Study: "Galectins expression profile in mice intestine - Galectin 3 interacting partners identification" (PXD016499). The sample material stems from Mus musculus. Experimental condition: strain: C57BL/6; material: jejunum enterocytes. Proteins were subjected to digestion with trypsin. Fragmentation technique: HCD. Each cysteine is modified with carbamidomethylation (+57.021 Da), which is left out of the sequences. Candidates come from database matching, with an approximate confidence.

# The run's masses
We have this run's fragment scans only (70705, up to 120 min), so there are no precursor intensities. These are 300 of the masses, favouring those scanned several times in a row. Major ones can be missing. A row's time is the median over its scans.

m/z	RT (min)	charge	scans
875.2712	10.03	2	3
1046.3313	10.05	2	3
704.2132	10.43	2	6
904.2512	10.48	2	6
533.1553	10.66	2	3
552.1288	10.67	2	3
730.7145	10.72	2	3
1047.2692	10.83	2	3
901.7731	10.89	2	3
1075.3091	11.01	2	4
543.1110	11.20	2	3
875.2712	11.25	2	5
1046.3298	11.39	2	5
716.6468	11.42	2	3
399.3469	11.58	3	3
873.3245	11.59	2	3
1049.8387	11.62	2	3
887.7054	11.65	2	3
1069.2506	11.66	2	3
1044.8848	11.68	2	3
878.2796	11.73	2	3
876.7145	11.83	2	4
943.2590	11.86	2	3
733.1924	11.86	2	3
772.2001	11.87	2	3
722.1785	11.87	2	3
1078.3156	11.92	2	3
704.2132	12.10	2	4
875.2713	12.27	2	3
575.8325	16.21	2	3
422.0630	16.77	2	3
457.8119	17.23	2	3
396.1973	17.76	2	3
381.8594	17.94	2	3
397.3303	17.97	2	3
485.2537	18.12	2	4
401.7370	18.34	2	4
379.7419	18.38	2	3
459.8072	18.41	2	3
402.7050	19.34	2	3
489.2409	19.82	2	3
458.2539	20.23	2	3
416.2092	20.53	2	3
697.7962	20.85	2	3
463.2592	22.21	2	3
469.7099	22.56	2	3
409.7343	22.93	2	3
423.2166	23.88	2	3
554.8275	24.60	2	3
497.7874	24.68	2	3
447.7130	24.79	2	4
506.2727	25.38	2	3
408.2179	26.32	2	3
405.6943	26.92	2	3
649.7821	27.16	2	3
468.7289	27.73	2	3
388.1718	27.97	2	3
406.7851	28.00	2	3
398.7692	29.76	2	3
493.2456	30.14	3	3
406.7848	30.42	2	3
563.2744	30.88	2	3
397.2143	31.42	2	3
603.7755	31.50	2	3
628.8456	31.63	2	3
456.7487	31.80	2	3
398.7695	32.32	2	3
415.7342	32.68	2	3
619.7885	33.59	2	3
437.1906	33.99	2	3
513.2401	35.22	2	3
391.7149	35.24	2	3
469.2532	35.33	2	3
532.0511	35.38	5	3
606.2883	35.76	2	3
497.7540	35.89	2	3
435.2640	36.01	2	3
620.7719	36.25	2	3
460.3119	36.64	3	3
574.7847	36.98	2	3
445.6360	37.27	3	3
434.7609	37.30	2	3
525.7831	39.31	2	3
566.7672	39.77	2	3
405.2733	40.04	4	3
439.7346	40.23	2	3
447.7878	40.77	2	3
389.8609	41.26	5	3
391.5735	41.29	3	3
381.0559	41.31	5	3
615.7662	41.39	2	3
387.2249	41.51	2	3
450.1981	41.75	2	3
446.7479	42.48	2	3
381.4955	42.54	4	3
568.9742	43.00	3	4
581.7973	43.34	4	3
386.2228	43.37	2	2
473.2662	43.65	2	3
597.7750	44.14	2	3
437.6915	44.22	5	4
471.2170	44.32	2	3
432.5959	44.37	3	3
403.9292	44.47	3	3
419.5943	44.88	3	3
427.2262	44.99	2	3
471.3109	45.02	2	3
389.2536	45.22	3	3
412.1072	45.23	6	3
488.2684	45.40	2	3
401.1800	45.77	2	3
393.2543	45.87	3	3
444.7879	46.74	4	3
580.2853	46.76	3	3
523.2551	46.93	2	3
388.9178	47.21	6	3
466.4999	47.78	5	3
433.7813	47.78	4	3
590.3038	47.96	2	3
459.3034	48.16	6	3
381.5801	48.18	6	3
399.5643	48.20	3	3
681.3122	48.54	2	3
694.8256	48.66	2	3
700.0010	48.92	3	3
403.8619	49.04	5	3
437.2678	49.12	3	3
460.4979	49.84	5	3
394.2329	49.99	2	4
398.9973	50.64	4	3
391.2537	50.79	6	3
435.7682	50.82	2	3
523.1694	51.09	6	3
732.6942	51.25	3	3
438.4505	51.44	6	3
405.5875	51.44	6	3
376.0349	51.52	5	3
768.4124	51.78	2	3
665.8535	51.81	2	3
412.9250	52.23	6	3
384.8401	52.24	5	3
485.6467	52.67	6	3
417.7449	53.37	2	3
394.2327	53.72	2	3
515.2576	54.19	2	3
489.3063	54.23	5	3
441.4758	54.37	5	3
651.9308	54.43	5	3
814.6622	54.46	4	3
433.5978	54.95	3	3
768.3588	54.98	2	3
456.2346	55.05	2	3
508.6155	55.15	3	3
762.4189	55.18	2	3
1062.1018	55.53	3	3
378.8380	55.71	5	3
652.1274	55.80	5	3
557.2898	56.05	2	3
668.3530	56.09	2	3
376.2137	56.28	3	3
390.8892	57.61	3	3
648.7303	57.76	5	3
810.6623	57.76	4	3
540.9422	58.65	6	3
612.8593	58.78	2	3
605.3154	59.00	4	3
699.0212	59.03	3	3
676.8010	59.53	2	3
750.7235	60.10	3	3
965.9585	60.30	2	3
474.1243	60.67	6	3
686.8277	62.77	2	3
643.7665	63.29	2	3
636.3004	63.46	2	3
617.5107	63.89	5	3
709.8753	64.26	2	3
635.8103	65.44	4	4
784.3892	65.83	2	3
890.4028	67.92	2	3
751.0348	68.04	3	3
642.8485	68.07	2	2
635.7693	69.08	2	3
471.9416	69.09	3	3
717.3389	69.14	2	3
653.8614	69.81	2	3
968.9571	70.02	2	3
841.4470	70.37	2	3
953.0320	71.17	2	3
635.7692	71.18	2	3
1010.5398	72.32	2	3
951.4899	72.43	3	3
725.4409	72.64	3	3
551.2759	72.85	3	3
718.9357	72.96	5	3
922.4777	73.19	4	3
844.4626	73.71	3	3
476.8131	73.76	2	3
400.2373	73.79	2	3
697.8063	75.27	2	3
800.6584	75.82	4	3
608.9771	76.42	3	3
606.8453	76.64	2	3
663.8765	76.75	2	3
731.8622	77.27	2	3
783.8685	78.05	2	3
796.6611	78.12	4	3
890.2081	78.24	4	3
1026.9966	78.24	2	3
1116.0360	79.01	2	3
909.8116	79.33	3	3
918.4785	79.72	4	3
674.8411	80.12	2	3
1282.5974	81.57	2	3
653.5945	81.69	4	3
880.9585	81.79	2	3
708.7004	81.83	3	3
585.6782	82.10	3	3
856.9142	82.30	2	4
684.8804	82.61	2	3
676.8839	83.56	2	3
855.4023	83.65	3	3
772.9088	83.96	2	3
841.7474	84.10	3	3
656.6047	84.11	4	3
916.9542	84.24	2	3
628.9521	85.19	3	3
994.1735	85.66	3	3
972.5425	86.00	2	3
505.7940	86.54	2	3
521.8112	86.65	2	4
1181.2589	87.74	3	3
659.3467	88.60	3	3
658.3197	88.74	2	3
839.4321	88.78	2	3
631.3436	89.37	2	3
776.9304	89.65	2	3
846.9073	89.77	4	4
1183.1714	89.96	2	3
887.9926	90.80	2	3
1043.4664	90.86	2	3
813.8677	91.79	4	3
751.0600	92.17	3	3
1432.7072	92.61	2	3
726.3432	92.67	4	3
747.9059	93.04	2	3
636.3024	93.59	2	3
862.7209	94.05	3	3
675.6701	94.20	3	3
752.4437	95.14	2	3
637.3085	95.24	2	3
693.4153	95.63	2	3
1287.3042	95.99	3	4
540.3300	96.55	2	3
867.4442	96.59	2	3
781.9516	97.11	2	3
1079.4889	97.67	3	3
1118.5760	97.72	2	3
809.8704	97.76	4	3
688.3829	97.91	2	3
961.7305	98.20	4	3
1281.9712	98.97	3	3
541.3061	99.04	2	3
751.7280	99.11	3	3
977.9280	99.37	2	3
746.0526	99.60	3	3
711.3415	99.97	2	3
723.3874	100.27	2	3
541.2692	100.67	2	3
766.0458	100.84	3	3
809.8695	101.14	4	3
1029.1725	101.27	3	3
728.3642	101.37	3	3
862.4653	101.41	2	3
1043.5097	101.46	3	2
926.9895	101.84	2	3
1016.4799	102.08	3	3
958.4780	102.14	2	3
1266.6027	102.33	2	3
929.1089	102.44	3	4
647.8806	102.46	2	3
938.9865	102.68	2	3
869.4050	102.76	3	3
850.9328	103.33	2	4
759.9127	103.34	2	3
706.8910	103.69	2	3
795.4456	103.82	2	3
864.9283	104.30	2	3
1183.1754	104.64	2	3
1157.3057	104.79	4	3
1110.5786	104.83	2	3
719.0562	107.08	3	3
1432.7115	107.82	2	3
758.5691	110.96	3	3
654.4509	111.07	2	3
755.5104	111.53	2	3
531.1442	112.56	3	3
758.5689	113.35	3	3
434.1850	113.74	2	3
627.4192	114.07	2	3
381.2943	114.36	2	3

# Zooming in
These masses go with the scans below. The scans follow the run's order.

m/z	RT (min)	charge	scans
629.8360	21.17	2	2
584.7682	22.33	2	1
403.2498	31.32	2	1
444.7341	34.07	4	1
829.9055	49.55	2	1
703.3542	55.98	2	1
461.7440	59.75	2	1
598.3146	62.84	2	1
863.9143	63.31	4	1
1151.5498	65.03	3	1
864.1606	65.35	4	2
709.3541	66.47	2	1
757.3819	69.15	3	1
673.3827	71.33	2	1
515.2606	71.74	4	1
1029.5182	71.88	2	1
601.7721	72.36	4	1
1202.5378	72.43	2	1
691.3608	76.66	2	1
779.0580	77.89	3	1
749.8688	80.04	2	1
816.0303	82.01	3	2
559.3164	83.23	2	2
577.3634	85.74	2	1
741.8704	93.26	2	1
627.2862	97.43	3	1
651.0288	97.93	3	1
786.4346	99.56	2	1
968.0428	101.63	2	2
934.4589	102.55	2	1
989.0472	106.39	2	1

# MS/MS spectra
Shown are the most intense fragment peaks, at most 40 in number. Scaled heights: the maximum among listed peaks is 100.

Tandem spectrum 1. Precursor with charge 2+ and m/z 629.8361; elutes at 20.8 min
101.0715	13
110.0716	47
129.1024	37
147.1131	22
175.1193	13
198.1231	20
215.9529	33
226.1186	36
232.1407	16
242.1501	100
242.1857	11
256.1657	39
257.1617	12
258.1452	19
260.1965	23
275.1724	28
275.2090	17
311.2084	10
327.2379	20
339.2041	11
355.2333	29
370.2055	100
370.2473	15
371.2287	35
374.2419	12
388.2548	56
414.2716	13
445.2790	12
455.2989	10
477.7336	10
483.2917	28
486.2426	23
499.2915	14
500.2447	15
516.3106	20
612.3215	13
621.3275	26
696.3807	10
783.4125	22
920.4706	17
Best hit: [Delta:H(2)C(2)]-QALHSGQNHLK 85%; or something else 15%
Explained peaks: 147.1131 y1 | 260.1965 y2 | 696.3807 y6 | 783.4125 y7 | 920.4706 y8 | 226.1186 b2 | 339.2041 b3 | 500.2447 b9 2+ | 129.1024 y1-H2O | 242.1857 y2-H2O | 198.1231 a2 | 311.2084 a3 | 621.3275 precursor-NH3 2+ | 101.0715 immonium Q | 110.0716 immonium H

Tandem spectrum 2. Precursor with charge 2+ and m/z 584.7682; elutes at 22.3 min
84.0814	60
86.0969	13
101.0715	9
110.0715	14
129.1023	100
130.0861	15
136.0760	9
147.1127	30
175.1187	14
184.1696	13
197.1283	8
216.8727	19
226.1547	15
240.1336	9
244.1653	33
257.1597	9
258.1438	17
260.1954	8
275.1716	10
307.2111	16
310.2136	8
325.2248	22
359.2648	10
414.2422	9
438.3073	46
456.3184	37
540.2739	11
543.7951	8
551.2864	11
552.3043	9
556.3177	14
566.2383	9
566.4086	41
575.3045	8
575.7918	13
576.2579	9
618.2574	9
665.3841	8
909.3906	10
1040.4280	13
Best hit: KMENDFEQK 99%
Explained peaks: 147.1127 y1 | 275.1716 y2 | 551.2864 y4 | 909.3906 y7 | 1040.4280 y8 | 618.2574 b5 | 129.1023 y1-H2O | 130.0861 y1-NH3 | 257.1597 y2-H2O | 258.1438 y2-NH3 | 576.2579 precursor-NH3 2+ | 84.0814 immonium K-NH3 | 101.0715 immonium Q

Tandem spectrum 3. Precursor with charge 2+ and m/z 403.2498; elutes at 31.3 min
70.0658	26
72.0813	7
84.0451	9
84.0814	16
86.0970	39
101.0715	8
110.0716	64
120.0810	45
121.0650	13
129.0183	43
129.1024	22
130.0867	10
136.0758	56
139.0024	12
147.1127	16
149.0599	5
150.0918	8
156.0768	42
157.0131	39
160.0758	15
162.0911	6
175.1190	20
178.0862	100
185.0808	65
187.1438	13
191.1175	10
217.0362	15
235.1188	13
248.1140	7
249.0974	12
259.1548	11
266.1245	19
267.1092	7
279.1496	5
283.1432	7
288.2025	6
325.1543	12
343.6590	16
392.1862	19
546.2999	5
Best hit: TVLGFLR 85%; or something else 15%
Explained peaks: 175.1190 y1 | 288.2025 y2 | 72.0813 immonium V | 86.0970 immonium L/I | 120.0810 immonium F

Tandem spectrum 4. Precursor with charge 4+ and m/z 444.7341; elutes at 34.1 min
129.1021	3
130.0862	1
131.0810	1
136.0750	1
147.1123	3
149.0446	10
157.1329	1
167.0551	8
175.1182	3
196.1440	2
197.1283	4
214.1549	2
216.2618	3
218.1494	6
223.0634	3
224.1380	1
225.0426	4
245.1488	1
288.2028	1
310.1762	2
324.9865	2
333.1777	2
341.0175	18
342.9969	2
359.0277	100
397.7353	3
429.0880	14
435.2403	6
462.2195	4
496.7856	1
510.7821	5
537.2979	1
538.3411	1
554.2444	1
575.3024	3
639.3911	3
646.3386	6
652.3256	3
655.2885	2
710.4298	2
Best hit: ASGLHAADQNTATHLIR 90%
Explained peaks: 175.1182 y1 | 288.2028 y2 | 538.3411 y4 | 639.3911 y5 | 710.4298 y6 | 397.7353 y7-NH3 2+ | 131.0810 a2

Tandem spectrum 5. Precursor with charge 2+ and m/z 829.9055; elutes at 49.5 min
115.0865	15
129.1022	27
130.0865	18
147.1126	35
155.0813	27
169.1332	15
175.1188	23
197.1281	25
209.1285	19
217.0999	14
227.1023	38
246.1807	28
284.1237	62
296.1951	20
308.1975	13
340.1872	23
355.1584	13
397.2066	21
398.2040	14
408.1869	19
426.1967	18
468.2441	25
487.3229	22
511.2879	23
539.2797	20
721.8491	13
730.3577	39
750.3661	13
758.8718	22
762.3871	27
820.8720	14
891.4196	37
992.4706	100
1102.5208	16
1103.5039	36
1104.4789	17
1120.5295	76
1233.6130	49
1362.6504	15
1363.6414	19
Best hit: AAGPELQTECDQIVK 99%
Explained peaks: 147.1126 y1 | 246.1807 y2 | 487.3229 y4 | 762.3871 y6 | 891.4196 y7 | 992.4706 y8 | 1120.5295 y9 | 1233.6130 y10 | 1362.6504 y11 | 730.3577 y12 2+ | 758.8718 y13 2+ | 426.1967 b5 | 539.2797 b6 | 129.1022 y1-H2O | 130.0865 y1-NH3 | 1102.5208 y9-H2O | 1103.5039 y9-NH3 | 721.8491 y12-NH3 2+ | 408.1869 b5-H2O | 115.0865 a2 | 398.2040 a5 | 511.2879 a6 | 155.0813 int(GP) | 227.1023 int(PE) | 284.1237 int(GPE) | 340.1872 int(PEL) | 355.1584 int(AGPE) | 397.2066 int(GPEL) | 468.2441 int(PELQ)

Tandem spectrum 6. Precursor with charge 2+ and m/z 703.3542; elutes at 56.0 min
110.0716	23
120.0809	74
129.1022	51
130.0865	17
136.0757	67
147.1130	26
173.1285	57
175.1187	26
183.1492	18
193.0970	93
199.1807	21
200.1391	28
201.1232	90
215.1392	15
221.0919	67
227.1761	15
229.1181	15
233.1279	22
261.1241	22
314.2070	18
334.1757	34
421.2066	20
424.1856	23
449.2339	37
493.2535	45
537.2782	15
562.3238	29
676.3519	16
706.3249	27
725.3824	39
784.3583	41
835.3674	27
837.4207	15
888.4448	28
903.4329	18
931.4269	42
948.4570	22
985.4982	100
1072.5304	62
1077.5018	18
Best hit: no peptide assigned

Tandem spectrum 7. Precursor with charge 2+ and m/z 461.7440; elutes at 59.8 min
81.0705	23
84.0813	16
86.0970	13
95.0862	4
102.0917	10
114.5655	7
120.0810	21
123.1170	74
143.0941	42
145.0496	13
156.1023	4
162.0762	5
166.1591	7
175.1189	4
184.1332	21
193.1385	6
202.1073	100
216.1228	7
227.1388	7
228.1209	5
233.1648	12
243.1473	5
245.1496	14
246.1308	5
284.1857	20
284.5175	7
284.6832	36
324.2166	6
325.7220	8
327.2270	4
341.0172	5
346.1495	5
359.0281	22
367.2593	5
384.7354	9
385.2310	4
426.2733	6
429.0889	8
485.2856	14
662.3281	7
Best hit: FLNLMER 90%
Explained peaks: 175.1189 y1 | 662.3281 y5 | 243.1473 b2-H2O | 233.1648 a2 | 86.0970 immonium L/I | 120.0810 immonium F

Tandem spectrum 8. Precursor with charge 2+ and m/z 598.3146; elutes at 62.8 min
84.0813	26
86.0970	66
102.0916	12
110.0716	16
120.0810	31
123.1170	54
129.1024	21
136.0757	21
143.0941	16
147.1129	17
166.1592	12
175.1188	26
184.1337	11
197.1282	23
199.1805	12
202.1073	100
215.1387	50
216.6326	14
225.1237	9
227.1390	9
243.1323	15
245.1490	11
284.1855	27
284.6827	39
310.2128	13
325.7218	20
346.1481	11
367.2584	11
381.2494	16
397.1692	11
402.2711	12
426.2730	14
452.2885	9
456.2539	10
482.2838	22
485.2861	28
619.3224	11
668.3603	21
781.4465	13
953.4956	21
Best hit: EIGDLWGHLR 99%
Explained peaks: 175.1188 y1 | 482.2838 y4 | 668.3603 y5 | 781.4465 y6 | 953.4956 y8 | 243.1323 b2 | 225.1237 b2-H2O | 397.1692 b4-H2O | 215.1387 a2 | 86.0970 immonium L/I | 110.0716 immonium H

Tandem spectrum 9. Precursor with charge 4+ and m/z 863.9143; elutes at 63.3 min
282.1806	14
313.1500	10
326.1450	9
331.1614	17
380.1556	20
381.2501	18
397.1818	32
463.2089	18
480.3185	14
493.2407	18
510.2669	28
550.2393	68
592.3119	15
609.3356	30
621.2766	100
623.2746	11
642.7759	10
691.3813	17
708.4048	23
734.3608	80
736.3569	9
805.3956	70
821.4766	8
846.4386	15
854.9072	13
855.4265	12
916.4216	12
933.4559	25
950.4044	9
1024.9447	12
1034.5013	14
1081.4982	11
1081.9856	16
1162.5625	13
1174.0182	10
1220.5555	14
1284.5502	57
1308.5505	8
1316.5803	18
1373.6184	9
Best hit: NNPAIVVIGNNGQINYDHQNDGATQALASCQR 99%
Explained peaks: 463.2089 y3 | 550.2393 y4 | 621.2766 y5 | 734.3608 y6 | 805.3956 y7 | 933.4559 y8 | 1034.5013 y9 | 1162.5625 y11 | 1024.9447 y18 2+ | 1174.0182 y21 2+ | 1316.5803 y24 2+ | 326.1450 b3 | 397.1818 b4 | 510.2669 b5 | 609.3356 b6 | 708.4048 b7 | 916.4216 y8-NH3 | 1373.6184 y13-H2O | 380.1556 b4-NH3 | 493.2407 b5-NH3 | 592.3119 b6-NH3 | 691.3813 b7-NH3 | 282.1806 int(PAI) | 381.2501 int(PAIV) | 480.3185 int(PAIVV)

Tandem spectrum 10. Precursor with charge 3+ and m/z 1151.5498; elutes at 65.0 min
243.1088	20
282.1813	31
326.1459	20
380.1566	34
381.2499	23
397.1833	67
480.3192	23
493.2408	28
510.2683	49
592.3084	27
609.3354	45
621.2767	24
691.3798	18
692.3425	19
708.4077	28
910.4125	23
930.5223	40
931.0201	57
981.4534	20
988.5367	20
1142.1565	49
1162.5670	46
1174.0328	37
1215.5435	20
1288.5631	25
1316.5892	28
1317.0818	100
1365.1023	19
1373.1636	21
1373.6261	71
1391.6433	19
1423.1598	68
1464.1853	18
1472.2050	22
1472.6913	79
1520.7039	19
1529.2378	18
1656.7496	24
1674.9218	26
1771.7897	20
The same neutral mass as scan 9, in a different charge state, but 2 min later. Recurring here: that scan's b4, b5, b6, b7, y5, y11, y21 2+ and y24 2+.
Best hit: NNPAIVVIGNNGQINYDHQNDGATQALASCQR 90%
Explained peaks: 621.2767 y5 | 1162.5670 y11 | 1391.6433 y13 | 1656.7496 y15 | 1771.7897 y16 | 1174.0328 y21 2+ | 1316.5892 y24 2+ | 1472.2050 y27 2+ | 326.1459 b3 | 397.1833 b4 | 510.2683 b5 | 609.3354 b6 | 708.4077 b7 | 1373.6261 y13-H2O | 380.1566 b4-NH3 | 493.2408 b5-NH3 | 592.3084 b6-NH3 | 691.3798 b7-NH3 | 243.1088 int(QN) | 282.1813 int(PAI) | 381.2499 int(PAIV) | 480.3192 int(PAIVV)

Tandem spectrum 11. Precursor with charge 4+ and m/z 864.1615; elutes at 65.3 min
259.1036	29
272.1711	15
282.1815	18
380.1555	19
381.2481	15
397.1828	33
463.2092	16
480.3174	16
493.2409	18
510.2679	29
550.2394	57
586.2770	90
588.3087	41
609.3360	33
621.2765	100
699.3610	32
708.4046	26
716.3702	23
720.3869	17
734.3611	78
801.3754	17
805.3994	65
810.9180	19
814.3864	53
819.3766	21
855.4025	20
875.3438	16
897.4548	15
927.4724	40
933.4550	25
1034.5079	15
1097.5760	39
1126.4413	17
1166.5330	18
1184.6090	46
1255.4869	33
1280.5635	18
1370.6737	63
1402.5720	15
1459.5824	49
Against scan 9, this peptide measures about 0.99 Da heavier. Recurring here: that scan's b7, y3, y4, y5, y6, y7, y8 and y9.
Best hit: NNPAIVVIGNN[Deamidated]GQINYDHQNDGATQALASCQR 50%; or NNPAIVVIGNNGQINYDHQN[Deamidated]DGATQALASCQR 15%; or NNPAIVVIGN[Deamidated]NGQINYDHQNDGATQALASCQR 10%; or NNPAIVVIGNNGQIN[Deamidated]YDHQNDGATQALASCQR 5%; or something else 20%
Positional isomers that this scan does not fully resolve.
Explained peaks (best match): 463.2092 y3 | 550.2394 y4 | 621.2765 y5 | 734.3611 y6 | 805.3994 y7 | 933.4550 y8 | 1034.5079 y9 | 397.1828 b4 | 510.2679 b5 | 609.3360 b6 | 708.4046 b7 | 380.1555 b4-NH3 | 493.2409 b5-NH3 | 1166.5330 b22-NH3 2+ | 282.1815 int(PAI) | 381.2481 int(PAIV) | 480.3174 int(PAIVV)

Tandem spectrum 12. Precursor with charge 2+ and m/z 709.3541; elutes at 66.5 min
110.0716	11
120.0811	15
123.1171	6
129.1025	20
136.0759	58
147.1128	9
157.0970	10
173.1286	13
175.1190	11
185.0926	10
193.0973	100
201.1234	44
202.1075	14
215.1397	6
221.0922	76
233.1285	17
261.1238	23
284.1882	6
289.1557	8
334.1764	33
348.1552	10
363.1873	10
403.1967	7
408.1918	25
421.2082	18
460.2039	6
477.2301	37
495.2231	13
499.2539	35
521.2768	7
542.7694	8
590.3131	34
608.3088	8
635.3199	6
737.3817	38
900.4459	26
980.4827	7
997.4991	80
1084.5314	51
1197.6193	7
Best hit: GYISPYFINTS[Formyl]K 75%; or GYISPYFINT[Formyl]SK 15%
Positional isomers that this scan does not fully resolve.
Explained peaks (best match): 147.1128 y1 | 363.1873 y3 | 477.2301 y4 | 590.3131 y5 | 737.3817 y6 | 900.4459 y7 | 997.4991 y8 | 499.2539 y8 2+ | 1084.5314 y9 | 542.7694 y9 2+ | 1197.6193 y10 | 221.0922 b2 | 334.1764 b3 | 421.2082 b4 | 129.1025 y1-H2O | 460.2039 y4-NH3 | 403.1967 b4-H2O | 193.0973 a2 | 157.0970 int(SP-CO) | 173.1286 int(IS-CO) | 185.0926 int(SP) | 201.1234 int(IS) | 233.1285 int(PY-CO) | 261.1238 int(PY) | 348.1552 int(SPY) | 408.1918 int(PYF) | 495.2231 int(SPYF) | 521.2768 int(PYFI) | 635.3199 int(PYFIN) | 120.0811 immonium F | 136.0759 immonium Y

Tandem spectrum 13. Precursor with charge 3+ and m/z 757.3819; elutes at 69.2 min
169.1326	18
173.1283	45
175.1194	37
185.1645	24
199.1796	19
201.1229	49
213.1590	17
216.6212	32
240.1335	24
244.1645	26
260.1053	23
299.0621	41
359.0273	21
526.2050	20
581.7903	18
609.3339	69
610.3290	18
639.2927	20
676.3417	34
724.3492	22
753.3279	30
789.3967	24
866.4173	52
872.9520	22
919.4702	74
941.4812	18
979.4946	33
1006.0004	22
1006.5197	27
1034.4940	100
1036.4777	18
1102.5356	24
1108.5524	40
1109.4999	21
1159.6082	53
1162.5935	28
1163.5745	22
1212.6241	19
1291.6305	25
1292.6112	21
Best hit: VCEHLNLLEKDYFGLTYR 99%
Explained peaks: 175.1194 y1 | 609.3339 y5 | 919.4702 y7 | 1034.4940 y8 | 1162.5935 y9 | 581.7903 y9 2+ | 1291.6305 y10 | 872.9520 y14 2+ | 941.4812 y15 2+ | 1006.0004 y16 2+ | 260.1053 b2 | 526.2050 b4 | 639.2927 b5 | 753.3279 b6 | 866.4173 b7 | 979.4946 b8 | 1108.5524 b9 | 676.3417 b11 2+

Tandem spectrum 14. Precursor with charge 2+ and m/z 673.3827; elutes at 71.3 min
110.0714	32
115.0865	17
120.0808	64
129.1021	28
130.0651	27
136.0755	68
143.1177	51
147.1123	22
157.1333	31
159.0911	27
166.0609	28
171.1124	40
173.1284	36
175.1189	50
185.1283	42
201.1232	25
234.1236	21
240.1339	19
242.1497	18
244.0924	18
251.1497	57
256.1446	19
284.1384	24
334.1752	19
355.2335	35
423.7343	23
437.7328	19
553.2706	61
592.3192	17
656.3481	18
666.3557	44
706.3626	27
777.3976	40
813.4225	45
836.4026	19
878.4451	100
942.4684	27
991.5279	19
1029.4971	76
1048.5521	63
Best hit: LAIGITANFVNGR 99%
Explained peaks: 175.1189 y1 | 592.3192 y5 | 706.3626 y6 | 777.3976 y7 | 878.4451 y8 | 991.5279 y9 | 1048.5521 y10 | 185.1283 b2 | 355.2335 b4 | 157.1333 a2 | 242.1497 int(AIG) | 120.0808 immonium F
Probably co-isolated: IHKPDPWLSEFLSQYR (3+, m/z 672.68): 251.1497 b2 | 553.2706 y4 | 666.3557 y5 | 813.4225 y6 | 942.4684 y7 | 1029.4971 y8

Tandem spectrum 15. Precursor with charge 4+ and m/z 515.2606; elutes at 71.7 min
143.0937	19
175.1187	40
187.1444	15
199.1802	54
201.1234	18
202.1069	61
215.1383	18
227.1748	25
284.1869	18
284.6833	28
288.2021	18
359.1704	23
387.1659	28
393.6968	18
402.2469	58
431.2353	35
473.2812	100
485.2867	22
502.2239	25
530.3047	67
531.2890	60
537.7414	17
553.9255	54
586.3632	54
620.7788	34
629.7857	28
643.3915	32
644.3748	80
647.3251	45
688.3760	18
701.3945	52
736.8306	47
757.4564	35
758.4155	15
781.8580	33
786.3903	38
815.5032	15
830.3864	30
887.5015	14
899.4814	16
Best hit: ILATPPQEDAPSVDIANIR, carrying a calcium ion in place of two protons (+37.947 Da) at an undetermined site 90%
Explained peaks: 175.1187 y1 | 288.2021 y2 | 402.2469 y3 | 473.2812 y4 | 586.3632 y5 | 701.3945 y6 | 887.5015 y8 | 781.8580 y14 2+ | 830.3864 y15 2+ | 227.1748 b2 | 199.1802 a2

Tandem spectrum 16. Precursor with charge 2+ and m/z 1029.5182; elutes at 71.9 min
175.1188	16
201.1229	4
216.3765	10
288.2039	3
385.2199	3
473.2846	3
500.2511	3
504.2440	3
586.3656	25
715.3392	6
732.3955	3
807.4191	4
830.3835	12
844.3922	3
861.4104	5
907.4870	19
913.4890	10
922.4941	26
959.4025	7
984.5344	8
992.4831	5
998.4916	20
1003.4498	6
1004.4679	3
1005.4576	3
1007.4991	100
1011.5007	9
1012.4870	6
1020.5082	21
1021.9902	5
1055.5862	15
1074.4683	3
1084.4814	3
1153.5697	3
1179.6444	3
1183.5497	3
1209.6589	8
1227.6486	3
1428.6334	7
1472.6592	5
Best hit: ILATPPQEDAPSVDIANIR with a potassium ion in place of a proton (+37.956 Da) (unlocalised) 40%; or something else 60%
Explained peaks: 175.1188 y1 | 288.2039 y2 | 473.2846 y4 | 586.3656 y5 | 984.5344 y9 | 1055.5862 y10 | 830.3835 y15 2+ | 1003.4498 b9 | 1074.4683 b10 | 1472.6592 b14 | 385.2199 y3-NH3 | 1153.5697 y11-NH3 | 1020.5082 precursor-H2O 2+

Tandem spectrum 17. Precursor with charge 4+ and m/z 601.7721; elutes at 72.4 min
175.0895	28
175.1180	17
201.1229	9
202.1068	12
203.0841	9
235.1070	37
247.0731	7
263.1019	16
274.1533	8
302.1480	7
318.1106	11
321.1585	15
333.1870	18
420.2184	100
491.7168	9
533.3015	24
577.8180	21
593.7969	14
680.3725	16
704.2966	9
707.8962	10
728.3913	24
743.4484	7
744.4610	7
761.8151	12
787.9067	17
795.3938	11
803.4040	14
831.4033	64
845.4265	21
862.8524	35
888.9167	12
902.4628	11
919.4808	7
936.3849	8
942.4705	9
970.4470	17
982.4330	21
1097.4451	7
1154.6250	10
Best hit: AMDFYDPARHEEFDFISGTR 99%
Explained peaks: 175.1180 y1 | 333.1870 y3 | 420.2184 y4 | 533.3015 y5 | 680.3725 y6 | 795.3938 y7 | 942.4705 y8 | 831.4033 y14 2+ | 888.9167 y15 2+ | 970.4470 y16 2+ | 203.0841 b2 | 318.1106 b3 | 862.8524 b14 2+ | 936.3849 b15 2+ | 175.0895 a2 | 201.1229 int(IS) | 235.1070 int(DF-CO) | 247.0731 int(MD) | 263.1019 int(DF)

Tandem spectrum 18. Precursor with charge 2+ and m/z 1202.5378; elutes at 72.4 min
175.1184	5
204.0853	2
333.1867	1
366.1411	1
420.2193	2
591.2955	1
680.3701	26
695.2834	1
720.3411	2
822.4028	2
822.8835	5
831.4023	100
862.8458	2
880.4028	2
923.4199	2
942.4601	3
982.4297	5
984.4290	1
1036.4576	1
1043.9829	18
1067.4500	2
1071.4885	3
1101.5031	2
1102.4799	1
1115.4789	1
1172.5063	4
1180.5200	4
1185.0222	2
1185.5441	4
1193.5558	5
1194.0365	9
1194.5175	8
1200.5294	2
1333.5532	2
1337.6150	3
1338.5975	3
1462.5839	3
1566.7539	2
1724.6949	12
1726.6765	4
Same neutral mass as scan 17, at another charge and at about the same time. Shared peaks include scan 17's b14 2+, y1, y3, y4, y6, y8 and y14 2+.
Best hit: AMDFYDPARHEEFDFISGTR 99%
Explained peaks: 175.1184 y1 | 333.1867 y3 | 420.2193 y4 | 680.3701 y6 | 942.4601 y8 | 1200.5294 y10 | 1337.6150 y11 | 831.4023 y14 2+ | 1043.9829 y17 2+ | 1101.5031 y18 2+ | 1067.4500 b9 | 1333.5532 b11 | 1462.5839 b12 | 1724.6949 b14 | 862.8458 b14 2+ | 1036.4576 b17 2+ | 1115.4789 b19 2+ | 822.4028 y14-H2O 2+ | 822.8835 y14-NH3 2+ | 880.4028 y15-NH3 2+ | 984.4290 b16-NH3 2+ | 1194.0365 precursor-NH3 2+ | 591.2955 int(PARHE) | 720.3411 int(PARHEE)

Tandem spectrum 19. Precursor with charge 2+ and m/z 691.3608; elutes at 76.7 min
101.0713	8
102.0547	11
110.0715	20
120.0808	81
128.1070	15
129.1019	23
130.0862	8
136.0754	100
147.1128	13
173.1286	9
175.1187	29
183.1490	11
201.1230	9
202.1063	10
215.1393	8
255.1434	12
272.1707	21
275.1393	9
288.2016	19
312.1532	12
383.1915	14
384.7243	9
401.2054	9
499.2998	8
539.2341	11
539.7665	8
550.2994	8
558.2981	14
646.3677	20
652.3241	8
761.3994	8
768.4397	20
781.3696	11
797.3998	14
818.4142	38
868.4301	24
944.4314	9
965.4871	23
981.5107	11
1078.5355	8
Best hit: [Acetyl]-LSSAIAFTYNPR 25%; or something else 75%
Explained peaks: 175.1187 y1 | 272.1707 y2 | 797.3998 y6 | 868.4301 y7 | 981.5107 y8 | 401.2054 b4 | 255.1434 y2-NH3 | 312.1532 b3-H2O | 383.1915 b4-H2O | 128.1070 a1 | 215.1393 a2 | 120.0808 immonium F | 136.0754 immonium Y

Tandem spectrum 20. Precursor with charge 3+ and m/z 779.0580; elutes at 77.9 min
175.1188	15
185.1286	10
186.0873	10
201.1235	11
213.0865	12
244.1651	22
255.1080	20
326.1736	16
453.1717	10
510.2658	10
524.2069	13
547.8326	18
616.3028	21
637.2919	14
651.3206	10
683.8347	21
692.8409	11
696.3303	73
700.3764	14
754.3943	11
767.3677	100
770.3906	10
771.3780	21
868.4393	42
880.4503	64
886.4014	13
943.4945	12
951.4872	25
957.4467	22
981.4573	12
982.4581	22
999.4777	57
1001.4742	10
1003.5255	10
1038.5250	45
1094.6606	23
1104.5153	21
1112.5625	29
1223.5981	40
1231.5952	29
Best hit: LPDLSLDNMIGQSAIAGEEHPK 98%
Explained peaks: 244.1651 y2 | 510.2658 y4 | 696.3303 y6 | 767.3677 y7 | 880.4503 y8 | 951.4872 y9 | 1038.5250 y10 | 1223.5981 y12 | 326.1736 b3 | 754.3943 b7 | 868.4393 b8 | 999.4777 b9 | 1112.5625 b10 | 982.4581 b9-NH3 | 185.1286 int(AI) | 186.0873 int(GQ) | 201.1235 int(LS) | 213.0865 int(PD) | 453.1717 int(GEEH)

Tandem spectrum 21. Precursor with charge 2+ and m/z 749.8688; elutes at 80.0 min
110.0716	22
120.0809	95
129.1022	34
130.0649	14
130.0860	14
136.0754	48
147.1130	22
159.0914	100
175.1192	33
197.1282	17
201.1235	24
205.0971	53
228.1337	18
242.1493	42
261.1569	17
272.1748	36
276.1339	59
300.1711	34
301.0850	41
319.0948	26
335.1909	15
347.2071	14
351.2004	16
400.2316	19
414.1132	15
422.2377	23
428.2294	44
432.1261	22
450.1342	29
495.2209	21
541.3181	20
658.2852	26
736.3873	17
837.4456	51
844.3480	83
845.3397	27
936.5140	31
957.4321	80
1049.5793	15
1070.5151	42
Best hit: [Acetyl]-EM[Oxidation]MLVTSGAVAFGK 85%; or something else 15%
Explained peaks: 147.1130 y1 | 351.2004 y3 | 422.2377 y4 | 736.3873 y8 | 837.4456 y9 | 936.5140 y10 | 1049.5793 y11 | 319.0948 b2 | 450.1342 b3 | 129.1022 y1-H2O | 130.0860 y1-NH3 | 301.0850 b2-H2O | 432.1261 b3-H2O | 228.1337 int(GAV) | 242.1493 int(AVA) | 276.1339 int(AFG) | 120.0809 immonium F

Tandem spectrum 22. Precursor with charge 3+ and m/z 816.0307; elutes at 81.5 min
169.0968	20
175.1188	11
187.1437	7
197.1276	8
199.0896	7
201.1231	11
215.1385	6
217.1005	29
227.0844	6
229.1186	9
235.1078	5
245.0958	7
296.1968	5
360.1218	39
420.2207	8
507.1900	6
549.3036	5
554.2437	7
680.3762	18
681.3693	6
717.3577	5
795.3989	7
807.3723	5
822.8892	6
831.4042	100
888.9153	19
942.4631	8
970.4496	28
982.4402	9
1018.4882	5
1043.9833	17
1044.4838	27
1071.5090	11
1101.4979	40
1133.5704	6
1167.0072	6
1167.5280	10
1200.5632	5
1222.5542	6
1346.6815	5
Against scan 18, this peptide measures about 42.01 Da heavier. The peaks in common include that scan's y1, y4, y6, y8, y14 2+, y17 2+ and y18 2+.
Best hit: [Acetyl]-AMDFYDPARHEEFDFISGTR 85%; or something else 15%
Explained peaks: 175.1188 y1 | 420.2207 y4 | 680.3762 y6 | 795.3989 y7 | 942.4631 y8 | 1071.5090 y9 | 831.4042 y14 2+ | 888.9153 y15 2+ | 970.4496 y16 2+ | 1043.9833 y17 2+ | 1101.4979 y18 2+ | 1167.0072 y19 2+ | 245.0958 b2 | 360.1218 b3 | 507.1900 b4 | 822.8892 y14-NH3 2+ | 227.0844 b2-H2O | 217.1005 a2 | 169.0968 int(PA) | 201.1231 int(IS) | 1044.4838 y17 2+ isotope

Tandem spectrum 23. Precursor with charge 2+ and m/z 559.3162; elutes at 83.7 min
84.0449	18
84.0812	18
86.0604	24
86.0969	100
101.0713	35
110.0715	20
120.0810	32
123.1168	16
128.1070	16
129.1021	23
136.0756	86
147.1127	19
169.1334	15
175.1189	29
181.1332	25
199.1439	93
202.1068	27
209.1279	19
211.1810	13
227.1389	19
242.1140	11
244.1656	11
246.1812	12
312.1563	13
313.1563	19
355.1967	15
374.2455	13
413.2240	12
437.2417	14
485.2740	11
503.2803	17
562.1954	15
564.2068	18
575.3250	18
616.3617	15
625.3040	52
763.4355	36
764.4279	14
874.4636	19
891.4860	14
Best hit: [Acetyl]-ALQFLEQVK 85%; or something else 15%
Explained peaks: 147.1127 y1 | 246.1812 y2 | 503.2803 y4 | 616.3617 y5 | 763.4355 y6 | 891.4860 y7 | 227.1389 b2 | 355.1967 b3 | 129.1021 y1-H2O | 485.2740 y4-H2O | 874.4636 y7-NH3 | 437.2417 y7-H2O 2+ | 209.1279 b2-H2O | 86.0604 a1 | 199.1439 a2 | 84.0449 immonium E-H2O | 84.0812 immonium K-NH3 | 86.0969 immonium L/I | 101.0713 immonium Q | 120.0810 immonium F

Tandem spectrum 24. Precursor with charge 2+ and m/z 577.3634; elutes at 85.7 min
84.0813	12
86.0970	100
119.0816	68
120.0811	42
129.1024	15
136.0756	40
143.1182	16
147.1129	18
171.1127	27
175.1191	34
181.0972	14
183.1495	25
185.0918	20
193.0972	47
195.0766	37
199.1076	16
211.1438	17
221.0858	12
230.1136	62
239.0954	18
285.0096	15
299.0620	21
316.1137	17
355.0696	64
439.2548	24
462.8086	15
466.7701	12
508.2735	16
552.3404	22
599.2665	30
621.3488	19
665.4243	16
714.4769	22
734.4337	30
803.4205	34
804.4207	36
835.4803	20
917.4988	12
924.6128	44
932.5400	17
Best hit: TQPILDILLK 30%; or TQPIVEILLK 10%; or something else 60%
More than one sequence is compatible with the scan.
Explained peaks (best match): 147.1129 y1 | 714.4769 y6 | 924.6128 y8 | 462.8086 y8 2+ | 230.1136 b2 | 129.1024 y1-H2O | 439.2548 int(PILD) | 552.3404 int(PILDI) | 665.4243 int(PILDIL) | 84.0813 immonium K-NH3 | 86.0970 immonium L/I
Probably co-isolated: GYPTLLWFR (2+, m/z 576.81): 175.1191 y1 | 621.3488 y4 | 734.4337 y5 | 835.4803 y6 | 932.5400 y7

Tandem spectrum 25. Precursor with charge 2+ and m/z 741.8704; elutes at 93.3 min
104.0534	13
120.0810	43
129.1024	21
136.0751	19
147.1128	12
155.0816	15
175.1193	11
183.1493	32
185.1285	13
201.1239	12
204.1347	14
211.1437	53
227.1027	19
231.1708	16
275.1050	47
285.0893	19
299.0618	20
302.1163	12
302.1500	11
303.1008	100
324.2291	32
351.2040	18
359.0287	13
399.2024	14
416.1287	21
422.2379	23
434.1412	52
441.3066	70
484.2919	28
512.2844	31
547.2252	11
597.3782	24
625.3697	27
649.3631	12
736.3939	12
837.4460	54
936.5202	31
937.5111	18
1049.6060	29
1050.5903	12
Relative to scan 21, this peptide measures about 16.00 Da lighter. Shared peaks include that scan's y1, y3, y4, y8, y9 and y10. Shifted by that mass: that scan's b2 to 303.1008, b3 to 434.1412.
Best hit: [Acetyl]-EMMLVTSGAVAFGK 85%; or something else 15%
Explained peaks: 147.1128 y1 | 204.1347 y2 | 351.2040 y3 | 422.2379 y4 | 649.3631 y7 | 736.3939 y8 | 837.4460 y9 | 936.5202 y10 | 1049.6060 y11 | 303.1008 b2 | 434.1412 b3 | 547.2252 b4 | 129.1024 y1-H2O | 285.0893 b2-H2O | 416.1287 b3-H2O | 275.1050 a2 | 201.1239 int(VT) | 104.0534 immonium M | 120.0810 immonium F

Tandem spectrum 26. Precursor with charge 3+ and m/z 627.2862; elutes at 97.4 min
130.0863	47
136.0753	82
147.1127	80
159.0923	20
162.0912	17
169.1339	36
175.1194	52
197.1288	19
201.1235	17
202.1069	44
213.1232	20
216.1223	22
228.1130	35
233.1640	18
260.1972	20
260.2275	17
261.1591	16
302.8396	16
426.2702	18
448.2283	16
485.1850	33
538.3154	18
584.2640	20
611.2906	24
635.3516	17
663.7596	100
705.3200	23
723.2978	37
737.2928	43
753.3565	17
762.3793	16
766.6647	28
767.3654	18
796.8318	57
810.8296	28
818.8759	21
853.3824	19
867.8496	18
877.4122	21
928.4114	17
Best hit: GGENIYPAELEDFFLK + a calcium ion in place of two protons (+37.947 Da) (site open) 40%; or something else 60%
Explained peaks: 147.1127 y1 | 260.1972 y2 | 705.3200 y11 2+ | 818.8759 y13 2+ | 130.0863 y1-NH3 | 753.3565 y12-NH3 2+ | 136.0753 immonium Y

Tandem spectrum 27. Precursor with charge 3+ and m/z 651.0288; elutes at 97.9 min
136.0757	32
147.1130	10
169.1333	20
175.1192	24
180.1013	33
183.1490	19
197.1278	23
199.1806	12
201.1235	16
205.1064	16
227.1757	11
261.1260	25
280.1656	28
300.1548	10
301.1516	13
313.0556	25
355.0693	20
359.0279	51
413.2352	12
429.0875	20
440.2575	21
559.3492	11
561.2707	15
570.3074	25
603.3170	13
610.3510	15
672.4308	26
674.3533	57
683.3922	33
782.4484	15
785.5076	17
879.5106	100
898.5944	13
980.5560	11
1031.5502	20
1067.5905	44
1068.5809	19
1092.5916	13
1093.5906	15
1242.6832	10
Best hit: LM[Oxidation]ITGAAPISTPVLTFFR 99%
Explained peaks: 175.1192 y1 | 570.3074 y4 | 683.3922 y5 | 782.4484 y6 | 879.5106 y7 | 440.2575 y7 2+ | 980.5560 y8 | 1067.5905 y9 | 261.1260 b2 | 603.3170 b6 | 674.3533 b7 | 197.1278 b2-CH4SO | 201.1235 int(IS) | 301.1516 int(TGAA)

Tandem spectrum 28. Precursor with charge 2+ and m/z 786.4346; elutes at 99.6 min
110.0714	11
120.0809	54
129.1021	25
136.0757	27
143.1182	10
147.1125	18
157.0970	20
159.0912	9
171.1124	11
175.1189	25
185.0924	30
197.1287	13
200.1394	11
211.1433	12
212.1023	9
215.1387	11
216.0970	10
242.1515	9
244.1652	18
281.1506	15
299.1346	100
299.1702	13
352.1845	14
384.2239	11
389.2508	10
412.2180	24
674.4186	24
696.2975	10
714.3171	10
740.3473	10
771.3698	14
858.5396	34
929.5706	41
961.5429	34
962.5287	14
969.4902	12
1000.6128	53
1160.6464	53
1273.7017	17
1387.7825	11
Best hit: [Delta:H(2)C(2)]-SANLCAAALATILTR 80%; or something else 20%
Explained peaks: 175.1189 y1 | 389.2508 y3 | 674.4186 y6 | 858.5396 y8 | 929.5706 y9 | 1000.6128 y10 | 1160.6464 y11 | 1387.7825 y13 | 185.0924 b2 | 299.1346 b3 | 412.2180 b4 | 714.3171 b7 | 969.4902 b10 | 157.0970 a2 | 384.2239 a4 | 197.1287 int(TI-H2O) | 215.1387 int(TI) | 299.1702 int(ANL)

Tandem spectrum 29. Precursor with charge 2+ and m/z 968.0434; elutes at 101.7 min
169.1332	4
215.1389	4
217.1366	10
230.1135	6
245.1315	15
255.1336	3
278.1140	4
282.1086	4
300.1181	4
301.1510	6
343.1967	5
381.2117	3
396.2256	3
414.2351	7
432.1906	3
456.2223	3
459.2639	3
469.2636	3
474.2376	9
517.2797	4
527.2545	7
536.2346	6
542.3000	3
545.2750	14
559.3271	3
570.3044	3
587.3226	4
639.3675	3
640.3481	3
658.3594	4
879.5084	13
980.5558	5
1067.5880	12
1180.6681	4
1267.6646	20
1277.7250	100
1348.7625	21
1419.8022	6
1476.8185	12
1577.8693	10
Against scan 27, this peptide measures about 15.99 Da lighter. The peaks in common include that scan's y4, y7, y8 and y9. Moved by the same mass: scan 27's b2 to 245.1315, b6 to 587.3226, b7 to 658.3594.
Best hit: LMITGAAPISTPVLTFFR 99%
Explained peaks: 570.3044 y4 | 879.5084 y7 | 980.5558 y8 | 1067.5880 y9 | 1180.6681 y10 | 1277.7250 y11 | 639.3675 y11 2+ | 1348.7625 y12 | 1419.8022 y13 | 1476.8185 y14 | 1577.8693 y15 | 245.1315 b2 | 459.2639 b4 | 587.3226 b6 | 658.3594 b7 | 640.3481 b7-H2O | 217.1366 a2 | 559.3271 a6 | 215.1389 int(IT) | 230.1135 int(TGA) | 301.1510 int(TGAA) | 343.1967 int(ITGA)

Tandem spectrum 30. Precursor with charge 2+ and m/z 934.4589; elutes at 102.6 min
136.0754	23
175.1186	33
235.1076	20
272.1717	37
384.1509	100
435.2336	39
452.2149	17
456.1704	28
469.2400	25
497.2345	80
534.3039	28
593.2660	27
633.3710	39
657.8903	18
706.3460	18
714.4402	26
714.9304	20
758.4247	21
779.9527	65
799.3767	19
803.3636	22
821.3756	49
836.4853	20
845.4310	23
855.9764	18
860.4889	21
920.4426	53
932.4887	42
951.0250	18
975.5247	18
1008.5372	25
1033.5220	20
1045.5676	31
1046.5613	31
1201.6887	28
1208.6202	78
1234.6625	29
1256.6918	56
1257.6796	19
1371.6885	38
Best hit: [Delta:H(2)C(2)]-GGENIYPAELEDFFLK 35%; or something else 65%
Explained peaks: 1208.6202 y10 | 1371.6885 y11 | 384.1509 b4 | 497.2345 b5 | 469.2400 a5 | 136.0754 immonium Y

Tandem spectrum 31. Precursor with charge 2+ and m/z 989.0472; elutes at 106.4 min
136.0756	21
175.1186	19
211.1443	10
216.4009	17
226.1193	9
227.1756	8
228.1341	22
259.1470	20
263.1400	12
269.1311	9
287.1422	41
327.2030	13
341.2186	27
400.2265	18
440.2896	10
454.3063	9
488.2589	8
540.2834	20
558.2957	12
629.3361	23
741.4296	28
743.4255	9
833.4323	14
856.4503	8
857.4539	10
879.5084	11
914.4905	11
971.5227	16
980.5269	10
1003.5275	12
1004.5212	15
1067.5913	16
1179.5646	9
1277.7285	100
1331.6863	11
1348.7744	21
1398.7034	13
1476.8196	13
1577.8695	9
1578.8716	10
Relative to scan 27, the neutral mass is about 26.02 Da heavier. Recurring here: that scan's y1, y7 and y9. Moved by the same mass: that scan's b2 to 287.1422, b6 to 629.3361.
Best hit: [Delta:H(2)C(2)]-LM[Oxidation]ITGAAPISTPVLTFFR 90%
Explained peaks: 175.1186 y1 | 879.5084 y7 | 1067.5913 y9 | 1277.7285 y11 | 1348.7744 y12 | 1476.8196 y14 | 1577.8695 y15 | 287.1422 b2 | 400.2265 b3 | 558.2957 b5 | 629.3361 b6 | 269.1311 b2-H2O | 540.2834 b5-H2O | 259.1470 a2 | 980.5269 precursor-NH3 2+ | 211.1443 int(PI) | 1578.8716 y15 isotope

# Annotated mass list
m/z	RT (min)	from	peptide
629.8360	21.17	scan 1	[Delta:H(2)C(2)]-QALHSGQNHLK
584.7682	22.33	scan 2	KMENDFEQK
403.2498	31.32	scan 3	TVLGFLR
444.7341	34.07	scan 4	ASGLHAADQNTATHLIR
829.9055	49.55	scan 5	AAGPELQTECDQIVK
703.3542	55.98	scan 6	unknown
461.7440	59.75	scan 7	FLNLMER
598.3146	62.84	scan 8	EIGDLWGHLR
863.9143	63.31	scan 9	NNPAIVVIGNNGQINYDHQNDGATQALASCQR
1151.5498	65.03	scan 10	NNPAIVVIGNNGQINYDHQNDGATQALASCQR
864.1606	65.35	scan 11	NNPAIVVIGNN[Deamidated]GQINYDHQNDGATQALASCQR (site uncertain)
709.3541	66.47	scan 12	GYISPYFINTS[Formyl]K (site uncertain)
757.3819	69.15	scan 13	VCEHLNLLEKDYFGLTYR
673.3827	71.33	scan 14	LAIGITANFVNGR
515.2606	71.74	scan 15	ILATPPQEDAPSVDIANIR, carrying a calcium ion in place of two protons (+37.947 Da) at an undetermined site
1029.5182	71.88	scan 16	ILATPPQEDAPSVDIANIR and a potassium ion in place of a proton (+37.956 Da), position not fixed by the fragments (only a guess)
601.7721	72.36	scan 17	AMDFYDPARHEEFDFISGTR
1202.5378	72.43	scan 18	AMDFYDPARHEEFDFISGTR
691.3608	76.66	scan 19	[Acetyl]-LSSAIAFTYNPR (only a guess)
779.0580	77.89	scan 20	LPDLSLDNMIGQSAIAGEEHPK
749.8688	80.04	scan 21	[Acetyl]-EM[Oxidation]MLVTSGAVAFGK
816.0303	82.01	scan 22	[Acetyl]-AMDFYDPARHEEFDFISGTR
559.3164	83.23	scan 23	[Acetyl]-ALQFLEQVK
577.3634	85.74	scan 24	TQPILDILLK (only a guess)
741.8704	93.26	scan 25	[Acetyl]-EMMLVTSGAVAFGK
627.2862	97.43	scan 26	GGENIYPAELEDFFLK with a calcium ion in place of two protons (+37.947 Da) (unlocalised) (only a guess)
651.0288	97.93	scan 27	LM[Oxidation]ITGAAPISTPVLTFFR
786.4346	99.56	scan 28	[Delta:H(2)C(2)]-SANLCAAALATILTR (uncertain)
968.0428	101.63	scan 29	LMITGAAPISTPVLTFFR
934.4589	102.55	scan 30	[Delta:H(2)C(2)]-GGENIYPAELEDFFLK (only a guess)
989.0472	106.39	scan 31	[Delta:H(2)C(2)]-LM[Oxidation]ITGAAPISTPVLTFFR